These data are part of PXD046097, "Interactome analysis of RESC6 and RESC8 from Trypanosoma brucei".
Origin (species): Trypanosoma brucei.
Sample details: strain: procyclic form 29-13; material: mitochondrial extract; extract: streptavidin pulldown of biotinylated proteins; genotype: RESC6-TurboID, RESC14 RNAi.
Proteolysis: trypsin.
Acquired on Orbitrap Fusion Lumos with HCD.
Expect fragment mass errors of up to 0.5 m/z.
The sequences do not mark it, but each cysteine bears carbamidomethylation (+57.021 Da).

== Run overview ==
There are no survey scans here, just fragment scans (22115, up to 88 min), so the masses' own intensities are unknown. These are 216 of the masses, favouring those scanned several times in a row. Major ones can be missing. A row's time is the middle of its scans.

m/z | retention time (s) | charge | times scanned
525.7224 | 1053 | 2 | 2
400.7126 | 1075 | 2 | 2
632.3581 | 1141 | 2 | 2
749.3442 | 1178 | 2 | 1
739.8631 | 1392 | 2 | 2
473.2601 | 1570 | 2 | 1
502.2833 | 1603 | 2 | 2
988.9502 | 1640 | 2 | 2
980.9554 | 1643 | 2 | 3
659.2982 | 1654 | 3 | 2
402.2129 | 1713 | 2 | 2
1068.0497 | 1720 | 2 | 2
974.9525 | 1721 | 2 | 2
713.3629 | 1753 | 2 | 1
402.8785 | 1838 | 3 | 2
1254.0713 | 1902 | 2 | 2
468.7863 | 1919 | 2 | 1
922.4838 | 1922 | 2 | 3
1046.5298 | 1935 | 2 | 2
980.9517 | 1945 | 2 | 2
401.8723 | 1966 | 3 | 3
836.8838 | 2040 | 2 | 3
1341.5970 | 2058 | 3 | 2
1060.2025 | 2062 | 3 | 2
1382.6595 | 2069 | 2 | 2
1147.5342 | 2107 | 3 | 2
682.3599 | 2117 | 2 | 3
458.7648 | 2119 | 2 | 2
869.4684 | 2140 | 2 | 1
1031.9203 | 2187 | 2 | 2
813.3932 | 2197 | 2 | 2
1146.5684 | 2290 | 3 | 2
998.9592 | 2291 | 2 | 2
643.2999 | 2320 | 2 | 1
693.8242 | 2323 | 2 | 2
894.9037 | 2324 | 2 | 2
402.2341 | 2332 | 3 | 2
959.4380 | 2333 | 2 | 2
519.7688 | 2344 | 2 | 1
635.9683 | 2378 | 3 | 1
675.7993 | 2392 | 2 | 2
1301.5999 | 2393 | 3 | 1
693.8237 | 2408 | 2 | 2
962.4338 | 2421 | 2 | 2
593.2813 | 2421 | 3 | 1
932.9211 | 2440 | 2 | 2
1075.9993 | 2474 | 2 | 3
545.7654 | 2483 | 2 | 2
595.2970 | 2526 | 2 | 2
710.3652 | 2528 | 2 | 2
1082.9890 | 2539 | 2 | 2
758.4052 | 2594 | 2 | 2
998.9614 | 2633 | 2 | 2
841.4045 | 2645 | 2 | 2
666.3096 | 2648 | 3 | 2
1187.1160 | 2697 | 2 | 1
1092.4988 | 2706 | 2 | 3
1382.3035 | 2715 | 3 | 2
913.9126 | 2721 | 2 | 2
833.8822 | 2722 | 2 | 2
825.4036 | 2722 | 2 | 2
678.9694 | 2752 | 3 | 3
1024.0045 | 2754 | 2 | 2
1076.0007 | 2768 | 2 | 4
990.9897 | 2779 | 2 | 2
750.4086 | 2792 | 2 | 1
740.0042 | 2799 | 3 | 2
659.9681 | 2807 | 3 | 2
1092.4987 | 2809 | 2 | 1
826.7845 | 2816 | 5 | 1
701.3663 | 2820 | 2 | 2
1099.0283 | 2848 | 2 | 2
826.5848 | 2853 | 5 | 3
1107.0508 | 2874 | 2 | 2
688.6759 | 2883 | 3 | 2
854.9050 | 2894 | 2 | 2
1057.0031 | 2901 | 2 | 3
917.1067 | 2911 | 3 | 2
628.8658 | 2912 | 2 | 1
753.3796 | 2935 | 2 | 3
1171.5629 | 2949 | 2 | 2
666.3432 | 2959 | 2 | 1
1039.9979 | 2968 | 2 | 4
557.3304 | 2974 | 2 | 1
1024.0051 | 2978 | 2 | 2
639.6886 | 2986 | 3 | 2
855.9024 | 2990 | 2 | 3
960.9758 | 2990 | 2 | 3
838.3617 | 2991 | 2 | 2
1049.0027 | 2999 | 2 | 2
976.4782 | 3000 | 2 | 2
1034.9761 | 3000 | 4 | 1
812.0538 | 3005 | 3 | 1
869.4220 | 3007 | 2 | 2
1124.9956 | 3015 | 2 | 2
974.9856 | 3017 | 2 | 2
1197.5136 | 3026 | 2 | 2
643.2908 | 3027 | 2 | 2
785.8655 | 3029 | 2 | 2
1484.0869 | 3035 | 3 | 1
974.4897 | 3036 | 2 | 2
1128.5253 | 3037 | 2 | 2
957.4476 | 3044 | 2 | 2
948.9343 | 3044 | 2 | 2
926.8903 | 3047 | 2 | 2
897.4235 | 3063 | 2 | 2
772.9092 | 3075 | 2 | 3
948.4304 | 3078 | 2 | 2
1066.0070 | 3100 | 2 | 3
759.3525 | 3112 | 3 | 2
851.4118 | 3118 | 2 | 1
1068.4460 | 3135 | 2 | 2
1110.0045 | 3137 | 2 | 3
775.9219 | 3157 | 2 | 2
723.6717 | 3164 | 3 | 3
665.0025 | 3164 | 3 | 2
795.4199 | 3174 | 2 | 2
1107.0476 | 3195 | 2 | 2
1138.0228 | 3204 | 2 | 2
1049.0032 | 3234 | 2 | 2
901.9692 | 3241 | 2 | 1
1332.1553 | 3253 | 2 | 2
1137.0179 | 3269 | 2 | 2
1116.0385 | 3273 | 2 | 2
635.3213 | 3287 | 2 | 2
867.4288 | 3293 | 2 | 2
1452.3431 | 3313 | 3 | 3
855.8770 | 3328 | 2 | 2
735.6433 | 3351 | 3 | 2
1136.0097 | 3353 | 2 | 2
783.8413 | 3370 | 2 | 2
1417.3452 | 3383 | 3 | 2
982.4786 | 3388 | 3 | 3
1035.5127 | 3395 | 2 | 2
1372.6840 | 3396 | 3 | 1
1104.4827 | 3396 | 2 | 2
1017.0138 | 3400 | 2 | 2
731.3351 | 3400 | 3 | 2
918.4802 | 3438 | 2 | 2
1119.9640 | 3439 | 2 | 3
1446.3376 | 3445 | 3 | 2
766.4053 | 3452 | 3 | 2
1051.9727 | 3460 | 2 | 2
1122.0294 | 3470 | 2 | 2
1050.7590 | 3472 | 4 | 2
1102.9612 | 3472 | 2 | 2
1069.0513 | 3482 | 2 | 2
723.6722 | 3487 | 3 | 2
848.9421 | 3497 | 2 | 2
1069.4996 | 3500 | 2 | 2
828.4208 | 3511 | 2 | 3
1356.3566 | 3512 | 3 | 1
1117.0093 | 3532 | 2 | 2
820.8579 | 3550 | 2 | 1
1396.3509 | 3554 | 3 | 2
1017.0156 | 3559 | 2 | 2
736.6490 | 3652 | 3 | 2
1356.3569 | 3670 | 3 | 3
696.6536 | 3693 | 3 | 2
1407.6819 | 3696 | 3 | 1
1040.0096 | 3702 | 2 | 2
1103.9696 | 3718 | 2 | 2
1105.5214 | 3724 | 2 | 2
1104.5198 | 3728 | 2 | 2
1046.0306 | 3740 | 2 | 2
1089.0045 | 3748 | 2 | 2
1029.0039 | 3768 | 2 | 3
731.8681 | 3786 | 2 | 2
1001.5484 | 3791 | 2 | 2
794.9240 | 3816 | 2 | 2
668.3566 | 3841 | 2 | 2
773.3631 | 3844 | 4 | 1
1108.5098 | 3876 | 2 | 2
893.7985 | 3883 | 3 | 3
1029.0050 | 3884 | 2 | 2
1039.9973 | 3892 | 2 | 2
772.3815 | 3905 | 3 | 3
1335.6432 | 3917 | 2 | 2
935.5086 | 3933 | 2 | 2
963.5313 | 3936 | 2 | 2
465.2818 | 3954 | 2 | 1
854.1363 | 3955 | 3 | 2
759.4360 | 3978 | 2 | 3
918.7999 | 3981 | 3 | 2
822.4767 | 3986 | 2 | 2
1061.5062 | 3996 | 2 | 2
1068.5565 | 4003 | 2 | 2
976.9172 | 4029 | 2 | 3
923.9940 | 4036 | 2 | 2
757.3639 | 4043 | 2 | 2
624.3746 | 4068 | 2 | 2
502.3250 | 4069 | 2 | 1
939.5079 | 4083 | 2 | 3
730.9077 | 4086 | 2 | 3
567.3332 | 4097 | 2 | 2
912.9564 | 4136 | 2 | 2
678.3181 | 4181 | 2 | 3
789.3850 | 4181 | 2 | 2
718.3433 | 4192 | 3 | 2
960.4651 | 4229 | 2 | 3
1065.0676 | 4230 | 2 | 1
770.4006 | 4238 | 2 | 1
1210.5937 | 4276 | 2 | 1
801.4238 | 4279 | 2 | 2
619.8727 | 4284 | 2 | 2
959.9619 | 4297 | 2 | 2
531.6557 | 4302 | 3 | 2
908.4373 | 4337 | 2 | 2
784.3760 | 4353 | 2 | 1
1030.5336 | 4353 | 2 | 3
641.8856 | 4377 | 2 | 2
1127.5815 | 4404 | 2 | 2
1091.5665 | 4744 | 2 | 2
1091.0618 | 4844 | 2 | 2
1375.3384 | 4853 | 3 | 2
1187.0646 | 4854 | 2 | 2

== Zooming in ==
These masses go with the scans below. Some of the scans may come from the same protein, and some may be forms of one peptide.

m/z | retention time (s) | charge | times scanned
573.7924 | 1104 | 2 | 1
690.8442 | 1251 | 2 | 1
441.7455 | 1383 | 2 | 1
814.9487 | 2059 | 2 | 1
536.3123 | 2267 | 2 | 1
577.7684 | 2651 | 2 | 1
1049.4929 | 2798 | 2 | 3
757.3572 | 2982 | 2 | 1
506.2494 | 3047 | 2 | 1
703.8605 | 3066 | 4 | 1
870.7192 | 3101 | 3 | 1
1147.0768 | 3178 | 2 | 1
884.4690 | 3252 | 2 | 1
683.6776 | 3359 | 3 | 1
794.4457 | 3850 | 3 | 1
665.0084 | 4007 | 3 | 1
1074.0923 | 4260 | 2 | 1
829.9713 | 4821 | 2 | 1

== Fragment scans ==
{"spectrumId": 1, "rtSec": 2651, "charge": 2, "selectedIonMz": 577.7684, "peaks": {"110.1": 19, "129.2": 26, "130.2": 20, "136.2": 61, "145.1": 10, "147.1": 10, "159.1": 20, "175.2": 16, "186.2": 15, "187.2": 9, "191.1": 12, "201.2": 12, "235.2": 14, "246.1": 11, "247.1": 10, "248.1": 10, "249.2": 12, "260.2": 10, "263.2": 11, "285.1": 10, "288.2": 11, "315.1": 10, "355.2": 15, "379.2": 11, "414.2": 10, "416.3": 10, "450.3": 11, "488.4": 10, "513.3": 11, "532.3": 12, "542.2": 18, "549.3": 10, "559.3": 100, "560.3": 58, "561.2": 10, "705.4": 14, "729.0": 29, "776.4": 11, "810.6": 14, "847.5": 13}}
Interpretation: SGYAAYYGFR
Posterior probability: 0.99
Source protein: ATPase, putative (Tb10.6k15.2460, Q38AF7)
Explained peaks: 136.2: imm. Y, 145.1: b2, 175.2: y1, 379.2: b4 or y3, 450.3: b5, 542.2: y4, 705.4: y5, 776.4: y6, 847.5: y7

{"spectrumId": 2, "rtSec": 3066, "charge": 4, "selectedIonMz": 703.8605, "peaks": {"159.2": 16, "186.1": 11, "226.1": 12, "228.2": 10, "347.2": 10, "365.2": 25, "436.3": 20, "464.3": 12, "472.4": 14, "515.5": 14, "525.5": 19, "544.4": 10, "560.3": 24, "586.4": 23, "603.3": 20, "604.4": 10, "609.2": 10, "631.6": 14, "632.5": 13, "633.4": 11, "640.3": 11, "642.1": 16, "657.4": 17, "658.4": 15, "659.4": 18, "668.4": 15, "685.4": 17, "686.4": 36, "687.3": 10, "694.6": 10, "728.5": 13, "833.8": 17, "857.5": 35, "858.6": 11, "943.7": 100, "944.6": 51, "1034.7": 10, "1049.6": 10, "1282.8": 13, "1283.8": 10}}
Interpretation: ENASTGHHDAIFLHPNTIEAAAQLVR
Posterior probability: 0.90
Source protein: ATPase, putative (Tb10.6k15.2460, Q38AF7)
Explained peaks: 226.1: b2-H2O, 515.5: y4, 560.3: b6, 586.4: y5, 642.1: y12++, 657.4: y6, 728.5: y7, 833.8: y23+++, 857.5: y8, 858.6: y8 M+1, 1282.8: y12, 1283.8: y12 M+1

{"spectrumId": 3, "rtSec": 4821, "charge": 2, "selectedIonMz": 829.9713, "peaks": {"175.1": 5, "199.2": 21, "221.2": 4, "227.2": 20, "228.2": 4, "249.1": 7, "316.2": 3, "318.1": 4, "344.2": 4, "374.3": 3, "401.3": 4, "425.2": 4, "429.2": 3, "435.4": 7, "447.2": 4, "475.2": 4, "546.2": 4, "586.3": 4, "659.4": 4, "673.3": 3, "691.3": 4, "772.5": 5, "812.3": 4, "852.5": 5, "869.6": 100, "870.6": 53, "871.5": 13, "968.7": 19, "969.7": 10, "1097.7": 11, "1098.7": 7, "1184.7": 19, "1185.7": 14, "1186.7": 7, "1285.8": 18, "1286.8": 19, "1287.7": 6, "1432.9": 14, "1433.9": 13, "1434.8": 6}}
Interpretation: LLFTSEVPWGQLLR
Posterior probability: 0.99
Source protein: ATPase, putative (Tb10.6k15.2460, Q38AF7)
Explained peaks: 175.1: y1, 199.2: a2, 227.2: b2, 374.3: b3, 401.3: y3, 435.4: y7++, 475.2: b4, 586.3: y5, 673.3: b6-H2O, 691.3: b6, 852.5: y7-NH3, 869.6: y7, 870.6: y7 M+1, 968.7: y8, 969.7: y8 M+1, 1097.7: y9, 1098.7: y9 M+1, 1184.7: y10, 1185.7: y10 M+1, 1285.8: y11, 1432.9: y12, 1433.9: y12 M+1

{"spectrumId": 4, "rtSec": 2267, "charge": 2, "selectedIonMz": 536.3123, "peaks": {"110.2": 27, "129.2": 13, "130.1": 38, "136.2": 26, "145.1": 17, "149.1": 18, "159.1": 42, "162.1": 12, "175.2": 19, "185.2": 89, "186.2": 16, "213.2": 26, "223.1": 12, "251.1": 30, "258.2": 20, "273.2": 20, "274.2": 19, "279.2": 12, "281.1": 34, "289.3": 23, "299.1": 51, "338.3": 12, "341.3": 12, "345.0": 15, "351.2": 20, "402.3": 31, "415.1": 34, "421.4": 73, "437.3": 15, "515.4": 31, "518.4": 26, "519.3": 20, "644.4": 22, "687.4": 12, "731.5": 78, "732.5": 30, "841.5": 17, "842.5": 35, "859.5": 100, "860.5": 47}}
Interpretation: LVQSELLNR
Posterior probability: 0.99
Source protein: ATP-dependent Clp protease subunit, heat shock protein 78 (HSP78), putative (10C8.315, Q587G1)
Explained peaks: 175.2: y1, 185.2: a2, 213.2: b2, 258.2: y4++, 289.3: y2, 341.3: b3, 402.3: y3, 515.4: y4, 644.4: y5, 731.5: y6, 732.5: y6 M+1, 841.5: y7-H2O, 842.5: y7-NH3, 859.5: y7, 860.5: y7 M+1

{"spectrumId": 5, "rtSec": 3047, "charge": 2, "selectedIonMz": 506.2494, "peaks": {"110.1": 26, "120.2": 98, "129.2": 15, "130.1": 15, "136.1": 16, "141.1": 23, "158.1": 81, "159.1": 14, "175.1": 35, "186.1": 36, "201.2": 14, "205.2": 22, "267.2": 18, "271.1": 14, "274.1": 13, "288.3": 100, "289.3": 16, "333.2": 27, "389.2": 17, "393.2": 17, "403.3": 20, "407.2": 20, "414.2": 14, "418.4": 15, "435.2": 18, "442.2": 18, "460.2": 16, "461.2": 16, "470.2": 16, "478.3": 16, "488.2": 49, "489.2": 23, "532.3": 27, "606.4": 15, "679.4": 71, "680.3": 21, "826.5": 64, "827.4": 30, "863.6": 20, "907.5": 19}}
Interpretation: NAFFEDLR
Posterior probability: 0.99
Source protein: Uncharacterized protein (Tb11.01.2490, Q383K7)
Explained peaks: 120.2: imm. F, 158.1: a2, 175.1: y1, 186.1: b2, 288.3: y2, 333.2: b3, 403.3: y3, 532.3: y4, 679.4: y5, 680.3: y5 M+1, 826.5: y6, 827.4: y6 M+1

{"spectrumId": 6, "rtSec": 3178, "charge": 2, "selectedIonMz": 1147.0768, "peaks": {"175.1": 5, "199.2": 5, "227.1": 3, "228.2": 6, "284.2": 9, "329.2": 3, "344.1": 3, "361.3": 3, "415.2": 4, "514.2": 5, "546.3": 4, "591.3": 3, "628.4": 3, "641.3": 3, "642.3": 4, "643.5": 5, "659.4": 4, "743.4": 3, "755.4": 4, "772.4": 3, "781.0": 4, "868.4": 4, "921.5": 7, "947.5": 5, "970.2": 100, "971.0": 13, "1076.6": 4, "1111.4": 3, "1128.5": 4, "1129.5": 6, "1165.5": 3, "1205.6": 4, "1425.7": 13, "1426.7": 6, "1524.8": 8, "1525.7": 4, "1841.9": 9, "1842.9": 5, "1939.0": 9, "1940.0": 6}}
Interpretation: LIGAPPGYVGYEEGGELTESVR
Posterior probability: 0.99
Source protein: ATP-dependent Clp protease subunit, heat shock protein 78 (HSP78), putative (10C8.315, Q587G1)
Explained peaks: 175.1: y1, 199.2: a2, 227.1: b2, 284.2: b3, 361.3: y3, 591.3: y5, 868.4: b9, 921.5: y17++, 947.5: y9, 970.2: y18++, 1076.6: y10, 1205.6: y11, 1425.7: y13, 1426.7: y13 M+1, 1524.8: y14, 1525.7: y14 M+1, 1841.9: y17, 1842.9: y17 M+1, 1939.0: y18, 1940.0: y18 M+1

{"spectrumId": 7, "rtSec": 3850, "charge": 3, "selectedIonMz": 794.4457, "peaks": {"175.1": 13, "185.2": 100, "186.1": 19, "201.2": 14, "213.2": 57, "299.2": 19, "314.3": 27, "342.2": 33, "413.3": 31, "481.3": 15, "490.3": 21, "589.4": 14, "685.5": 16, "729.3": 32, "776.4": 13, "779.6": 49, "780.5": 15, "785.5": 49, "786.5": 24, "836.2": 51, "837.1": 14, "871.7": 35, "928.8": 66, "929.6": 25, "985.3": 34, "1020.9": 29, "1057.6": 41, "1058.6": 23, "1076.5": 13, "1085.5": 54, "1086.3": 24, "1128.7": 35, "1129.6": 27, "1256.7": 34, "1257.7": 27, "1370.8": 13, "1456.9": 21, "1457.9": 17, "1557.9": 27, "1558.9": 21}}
Interpretation: VIEALNALTSLQAGSKPVVWER
Posterior probability: 0.99
Source protein: Uncharacterized protein (Tb11.01.2490, Q383K7)
Explained peaks: 175.1: y1, 185.2: a2, 213.2: b2, 314.3: a3, 342.2: b3, 413.3: b4, 490.3: y3, 589.4: y4, 685.5: y12++, 729.3: y13++, 779.6: y14++, 785.5: y6, 786.5: y6 M+1, 836.2: y15++, 871.7: y16++, 928.8: y17++, 985.3: y18++, 1020.9: y19++, 1057.6: y9, 1058.6: y9 M+1, 1085.5: y20++, 1128.7: y10, 1129.6: y10 M+1, 1256.7: y11, 1257.7: y11 M+1, 1456.9: y13, 1457.9: y13 M+1, 1557.9: y14, 1558.9: y14 M+1

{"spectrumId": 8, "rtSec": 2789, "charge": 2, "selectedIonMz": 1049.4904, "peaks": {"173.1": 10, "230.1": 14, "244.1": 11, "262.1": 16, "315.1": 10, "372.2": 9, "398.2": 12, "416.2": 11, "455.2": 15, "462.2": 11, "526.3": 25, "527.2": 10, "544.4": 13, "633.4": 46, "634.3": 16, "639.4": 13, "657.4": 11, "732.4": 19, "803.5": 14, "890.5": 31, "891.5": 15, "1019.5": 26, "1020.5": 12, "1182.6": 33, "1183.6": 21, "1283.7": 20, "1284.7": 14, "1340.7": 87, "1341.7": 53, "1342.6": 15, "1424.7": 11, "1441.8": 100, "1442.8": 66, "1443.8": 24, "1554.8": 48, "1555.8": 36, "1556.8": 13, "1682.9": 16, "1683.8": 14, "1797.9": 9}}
Interpretation: none found

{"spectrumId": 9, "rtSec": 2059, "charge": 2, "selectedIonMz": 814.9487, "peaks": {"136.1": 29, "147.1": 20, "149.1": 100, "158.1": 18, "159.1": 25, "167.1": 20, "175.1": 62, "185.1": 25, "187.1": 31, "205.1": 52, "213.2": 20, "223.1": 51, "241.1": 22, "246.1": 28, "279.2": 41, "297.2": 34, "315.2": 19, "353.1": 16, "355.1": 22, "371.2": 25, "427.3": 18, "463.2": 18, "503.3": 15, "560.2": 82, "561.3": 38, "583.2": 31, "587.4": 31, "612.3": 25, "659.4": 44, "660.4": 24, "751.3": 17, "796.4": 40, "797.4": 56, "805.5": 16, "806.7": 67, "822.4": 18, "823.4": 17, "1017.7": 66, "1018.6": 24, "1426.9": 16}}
Interpretation: VLNERPLQNQYVR
Posterior probability: 0.99
Source protein: Uncharacterized protein (Tb10.6k15.3290, Q38AM5)
Explained peaks: 136.1: imm. Y, 158.1: y1-NH3, 175.1: y1, 185.1: a2, 213.2: b2, 355.1: b6++, 587.4: y9++, 612.3: b5, 805.5: b7-NH3, 822.4: b7, 1017.7: y8, 1018.6: y8 M+1

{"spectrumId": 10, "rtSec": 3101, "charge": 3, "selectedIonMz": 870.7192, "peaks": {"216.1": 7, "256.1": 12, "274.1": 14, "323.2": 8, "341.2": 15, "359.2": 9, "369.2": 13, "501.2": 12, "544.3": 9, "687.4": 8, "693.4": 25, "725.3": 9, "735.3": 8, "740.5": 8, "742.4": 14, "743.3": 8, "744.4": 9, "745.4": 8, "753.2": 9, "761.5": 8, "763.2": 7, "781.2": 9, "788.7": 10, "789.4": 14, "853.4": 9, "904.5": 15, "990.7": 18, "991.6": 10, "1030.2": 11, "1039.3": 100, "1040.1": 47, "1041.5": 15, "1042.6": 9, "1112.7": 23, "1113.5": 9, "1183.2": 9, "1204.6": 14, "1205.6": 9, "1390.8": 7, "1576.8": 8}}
Interpretation: EGSIFPGCADGESVYHCAEGALQR
Posterior probability: 0.90
Source protein: FAD-binding domain-containing protein (Tb08.10K10.850, Q57YQ3)
Explained peaks: 256.1: b3-H2O, 274.1: b3, 369.2: b4-H2O, 544.3: y5, 693.4: y19+++, 744.4: y7, 789.4: y14++, 904.5: y8, 990.7: y18++, 1030.2: y19-H2O++, 1039.3: y19++, 1041.5: y9, 1042.6: y9 M+1, 1112.7: y20++, 1204.6: y10, 1205.6: y10 M+1, 1390.8: y12, 1576.8: y14

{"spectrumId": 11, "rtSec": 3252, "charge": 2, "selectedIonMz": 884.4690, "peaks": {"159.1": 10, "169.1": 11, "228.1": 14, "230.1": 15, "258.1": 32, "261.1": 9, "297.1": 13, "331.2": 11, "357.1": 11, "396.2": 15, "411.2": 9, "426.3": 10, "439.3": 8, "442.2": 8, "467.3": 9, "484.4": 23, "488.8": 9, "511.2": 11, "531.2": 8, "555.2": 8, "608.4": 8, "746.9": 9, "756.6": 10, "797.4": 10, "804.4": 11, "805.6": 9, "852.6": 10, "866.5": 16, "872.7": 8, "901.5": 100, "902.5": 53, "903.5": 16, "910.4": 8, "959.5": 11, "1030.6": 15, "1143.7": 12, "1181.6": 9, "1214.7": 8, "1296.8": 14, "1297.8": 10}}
Interpretation: AWVNPQAVPPGEFLNK as its M+1 isotope
Posterior probability: 0.90
Source protein: ATP-dependent Clp protease subunit, heat shock protein 78 (HSP78), putative (10C8.315, Q587G1)
Explained peaks: 159.1: imm. W, 230.1: a2, 258.1: b2, 261.1: y2, 357.1: b3, 804.4: y7, 866.5: b8, 901.5: y8, 902.5: y8 M+1, 1181.6: y11-H2O, 1296.8: y12, 1297.8: y12 M+1

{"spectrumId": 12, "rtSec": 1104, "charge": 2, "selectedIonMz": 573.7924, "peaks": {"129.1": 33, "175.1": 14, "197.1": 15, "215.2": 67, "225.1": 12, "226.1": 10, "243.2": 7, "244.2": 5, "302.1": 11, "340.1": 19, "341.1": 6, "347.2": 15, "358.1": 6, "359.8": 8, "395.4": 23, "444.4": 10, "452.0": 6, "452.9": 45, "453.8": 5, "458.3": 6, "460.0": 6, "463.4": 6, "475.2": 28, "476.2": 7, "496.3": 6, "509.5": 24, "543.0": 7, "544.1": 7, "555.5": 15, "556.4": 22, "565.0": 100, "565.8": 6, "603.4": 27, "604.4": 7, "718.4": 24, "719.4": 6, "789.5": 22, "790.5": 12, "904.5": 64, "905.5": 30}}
Interpretation: EIDADKQATR
Posterior probability: 0.99
Source protein: ATP-dependent Clp protease subunit, heat shock protein 78 (HSP78), putative (10C8.315, Q587G1)
Explained peaks: 175.1: y1, 215.2: a2, 225.1: b2-H2O, 243.2: b2, 302.1: y5++, 340.1: b3-H2O, 347.2: y3, 358.1: b3, 359.8: y6++, 395.4: y7++, 452.9: y8++, 458.3: y4-NH3, 475.2: y4, 476.2: y4 M+1, 509.5: y9++, 565.0: p-H2O++, 603.4: y5, 604.4: y5 M+1, 718.4: y6, 719.4: y6 M+1, 789.5: y7, 790.5: y7 M+1, 904.5: y8, 905.5: y8 M+1

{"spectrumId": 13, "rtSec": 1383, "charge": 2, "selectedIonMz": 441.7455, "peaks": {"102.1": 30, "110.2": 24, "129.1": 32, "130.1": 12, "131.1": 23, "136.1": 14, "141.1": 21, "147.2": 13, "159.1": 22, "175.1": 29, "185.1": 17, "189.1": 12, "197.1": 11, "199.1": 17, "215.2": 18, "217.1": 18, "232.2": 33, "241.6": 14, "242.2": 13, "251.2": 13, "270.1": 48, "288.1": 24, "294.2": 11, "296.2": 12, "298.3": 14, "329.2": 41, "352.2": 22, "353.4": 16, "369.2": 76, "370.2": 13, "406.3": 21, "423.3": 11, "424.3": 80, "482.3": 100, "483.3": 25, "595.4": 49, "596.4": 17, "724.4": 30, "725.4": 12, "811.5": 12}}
Interpretation: ASEILHGR
Posterior probability: 0.99
Source protein: ATP-dependent Clp protease subunit, heat shock protein 78 (HSP78), putative (10C8.315, Q587G1)
Explained peaks: 110.2: imm. H, 131.1: a2, 141.1: b2-H2O, 159.1: b2, 175.1: y1, 215.2: y2-NH3, 232.2: y2, 270.1: b3-H2O, 288.1: b3, 298.3: y5++, 352.2: y3-NH3, 369.2: y3, 370.2: y3 M+1, 406.3: y7++, 482.3: y4, 483.3: y4 M+1, 595.4: y5, 596.4: y5 M+1, 724.4: y6, 725.4: y6 M+1, 811.5: y7

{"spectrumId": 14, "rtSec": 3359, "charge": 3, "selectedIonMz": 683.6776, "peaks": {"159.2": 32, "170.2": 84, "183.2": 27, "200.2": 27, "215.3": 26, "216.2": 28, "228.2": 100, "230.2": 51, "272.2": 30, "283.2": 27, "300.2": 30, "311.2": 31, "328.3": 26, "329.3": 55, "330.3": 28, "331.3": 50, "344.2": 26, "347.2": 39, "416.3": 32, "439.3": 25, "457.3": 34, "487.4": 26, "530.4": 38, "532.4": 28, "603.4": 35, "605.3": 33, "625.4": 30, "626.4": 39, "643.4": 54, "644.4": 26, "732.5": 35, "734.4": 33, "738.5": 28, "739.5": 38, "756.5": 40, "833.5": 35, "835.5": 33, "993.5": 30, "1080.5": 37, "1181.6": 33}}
Interpretation: none found

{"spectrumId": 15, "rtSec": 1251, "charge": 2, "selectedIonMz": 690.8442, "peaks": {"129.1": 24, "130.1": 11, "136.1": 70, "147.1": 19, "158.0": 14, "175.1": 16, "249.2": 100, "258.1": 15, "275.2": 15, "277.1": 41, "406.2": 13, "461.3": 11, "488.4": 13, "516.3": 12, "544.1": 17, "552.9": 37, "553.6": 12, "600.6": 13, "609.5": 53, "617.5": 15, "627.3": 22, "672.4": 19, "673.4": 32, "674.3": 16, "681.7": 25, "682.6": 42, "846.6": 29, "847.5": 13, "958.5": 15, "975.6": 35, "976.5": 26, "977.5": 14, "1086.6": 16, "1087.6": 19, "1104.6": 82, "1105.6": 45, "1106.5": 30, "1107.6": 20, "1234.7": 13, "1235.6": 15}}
Interpretation: YLEETQRGEQK
Posterior probability: 0.99
Source protein: Uncharacterized protein (Tb11.01.2490, Q383K7)
Explained peaks: 129.1: y1-H2O, 147.1: y1, 249.2: a2, 258.1: y2-NH3, 275.2: y2, 277.1: b2, 406.2: b3, 461.3: y4, 488.4: y8++, 552.9: y9++, 600.6: y10-H2O++, 609.5: y10++, 617.5: y5, 681.7: p-H2O++, 846.6: y7, 847.5: y7 M+1, 958.5: y8-NH3, 975.6: y8, 976.5: y8 M+1, 1086.6: y9-H2O, 1087.6: y9-NH3, 1104.6: y9, 1105.6: y9 M+1, 1234.7: b10

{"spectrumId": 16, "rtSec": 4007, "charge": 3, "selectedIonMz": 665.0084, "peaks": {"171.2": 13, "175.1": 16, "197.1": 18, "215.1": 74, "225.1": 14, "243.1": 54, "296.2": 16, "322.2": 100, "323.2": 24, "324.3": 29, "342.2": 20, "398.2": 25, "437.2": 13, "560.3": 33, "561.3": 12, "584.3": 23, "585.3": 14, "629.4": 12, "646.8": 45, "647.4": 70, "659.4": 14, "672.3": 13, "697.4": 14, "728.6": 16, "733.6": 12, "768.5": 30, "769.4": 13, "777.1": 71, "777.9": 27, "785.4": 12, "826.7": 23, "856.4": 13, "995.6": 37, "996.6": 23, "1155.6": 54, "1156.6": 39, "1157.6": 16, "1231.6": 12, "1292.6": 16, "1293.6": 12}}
Interpretation: ELVVPYHCGGIALFDFR
Posterior probability: 0.99
Source protein: ATPase, putative (Tb10.6k15.2460, Q38AF7)
Explained peaks: 175.1: y1, 215.1: a2, 225.1: b2-H2O, 243.1: b2, 322.2: y2, 324.3: b3-H2O, 342.2: b3, 437.2: y3, 584.3: y4, 646.8: y11++, 659.4: p-H2O+++, 697.4: y5, 728.6: y12++, 768.5: y6, 769.4: y6 M+1, 777.1: y13++, 826.7: y14++, 995.6: y9, 996.6: y9 M+1, 1155.6: y10, 1156.6: y10 M+1, 1292.6: y11, 1293.6: y11 M+1

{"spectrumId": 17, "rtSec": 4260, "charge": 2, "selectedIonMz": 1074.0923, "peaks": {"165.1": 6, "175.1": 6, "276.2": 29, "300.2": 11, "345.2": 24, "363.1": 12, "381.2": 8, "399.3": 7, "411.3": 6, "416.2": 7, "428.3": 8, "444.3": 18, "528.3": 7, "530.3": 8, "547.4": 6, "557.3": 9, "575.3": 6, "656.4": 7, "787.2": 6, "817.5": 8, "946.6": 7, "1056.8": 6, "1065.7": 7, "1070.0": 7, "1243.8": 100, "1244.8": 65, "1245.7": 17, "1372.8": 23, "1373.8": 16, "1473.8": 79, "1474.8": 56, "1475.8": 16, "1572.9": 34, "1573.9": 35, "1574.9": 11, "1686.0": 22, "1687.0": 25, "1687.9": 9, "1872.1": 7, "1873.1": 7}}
Interpretation: FQSVLVTEPTVEETISVLR
Posterior probability: 0.90
Source protein: ATP-dependent Clp protease subunit, heat shock protein 78 (HSP78), putative (10C8.315, Q587G1)
Explained peaks: 175.1: y1, 276.2: b2, 345.2: b3-H2O, 363.1: b3, 444.3: b4-H2O, 547.4: a5, 557.3: b5-H2O, 575.3: b5, 656.4: b6-H2O, 787.2: y14++, 817.5: y7, 946.6: y8, 1243.8: y11, 1244.8: y11 M+1, 1372.8: y12, 1373.8: y12 M+1, 1473.8: y13, 1474.8: y13 M+1, 1572.9: y14, 1573.9: y14 M+1, 1686.0: y15, 1687.0: y15 M+1, 1872.1: y17, 1873.1: y17 M+1

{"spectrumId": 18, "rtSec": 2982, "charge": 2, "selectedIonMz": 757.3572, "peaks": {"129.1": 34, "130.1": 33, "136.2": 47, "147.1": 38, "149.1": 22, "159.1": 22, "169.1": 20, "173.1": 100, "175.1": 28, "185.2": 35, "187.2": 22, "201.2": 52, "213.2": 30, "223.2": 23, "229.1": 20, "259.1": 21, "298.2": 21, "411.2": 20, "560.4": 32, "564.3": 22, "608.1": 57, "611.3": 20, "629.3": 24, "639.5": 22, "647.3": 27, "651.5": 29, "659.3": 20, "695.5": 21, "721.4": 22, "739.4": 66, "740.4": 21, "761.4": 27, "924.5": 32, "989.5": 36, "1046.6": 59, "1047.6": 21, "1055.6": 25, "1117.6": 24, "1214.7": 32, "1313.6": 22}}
Interpretation: TVEEMYNCLVQK
Posterior probability: 0.99
Source protein: ATPase, putative (Tb10.6k15.2460, Q38AF7)
Explained peaks: 129.1: y1-H2O, 136.2: imm. Y, 147.1: y1, 173.1: a2, 201.2: b2, 647.3: y5, 761.4: y6, 924.5: y7, 1055.6: y8, 1313.6: y10

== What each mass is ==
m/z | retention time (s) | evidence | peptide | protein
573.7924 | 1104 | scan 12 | EIDADKQATR | 10C8.315
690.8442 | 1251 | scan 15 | YLEETQRGEQK | Uncharacterized protein (Q383K7)
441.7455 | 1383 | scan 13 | ASEILHGR | 10C8.315
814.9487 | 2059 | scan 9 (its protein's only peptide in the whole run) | VLNERPLQNQYVR | Uncharacterized protein (Q38AM5) (rests on one peptide)
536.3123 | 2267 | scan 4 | LVQSELLNR | 10C8.315
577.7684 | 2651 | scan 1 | SGYAAYYGFR | ATPase, putative (Q38AF7)
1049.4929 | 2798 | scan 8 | unlabelled | -
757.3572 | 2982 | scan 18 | TVEEMYNCLVQK | ATPase, putative (Q38AF7)
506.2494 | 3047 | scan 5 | NAFFEDLR | Uncharacterized protein (Q383K7)
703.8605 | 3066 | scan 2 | ENASTGHHDAIFLHPNTIEAAAQLVR | ATPase, putative (Q38AF7)
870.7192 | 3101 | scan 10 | EGSIFPGCADGESVYHCAEGALQR | Tb08.10K10.850
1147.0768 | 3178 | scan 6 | LIGAPPGYVGYEEGGELTESVR | 10C8.315
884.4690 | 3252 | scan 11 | AWVNPQAVPPGEFLNK as its M+1 isotope | 10C8.315
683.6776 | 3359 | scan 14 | unlabelled | -
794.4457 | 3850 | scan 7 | VIEALNALTSLQAGSKPVVWER | Uncharacterized protein (Q383K7)
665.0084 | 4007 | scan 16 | ELVVPYHCGGIALFDFR | ATPase, putative (Q38AF7)
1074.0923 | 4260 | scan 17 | FQSVLVTEPTVEETISVLR | 10C8.315
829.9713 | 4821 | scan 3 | LLFTSEVPWGQLLR | ATPase, putative (Q38AF7)

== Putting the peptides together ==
- Scans 1, 2, 3, 16 and 18: 5 peptides of ATPase, putative (Tb10.6k15.2460, Q38AF7). These scans cover residues 20-31, 286-311, 335-351, 405-418 and 440-449 of its 492 residues.
- Scans 4, 6, 11, 12, 13 and 17: 6 peptides of ATP-dependent Clp protease subunit, heat shock protein 78 (HSP78), putative (10C8.315, Q587G1). These scans cover residues 83-98, 269-287, 434-441, 448-457, 582-603 and 756-764 of its 812 residues.
- Scans 5, 7 and 15: 3 peptides of Uncharacterized protein (Tb11.01.2490, Q383K7). These scans cover residues 66-87, 250-257 and 328-338 of its 918 residues.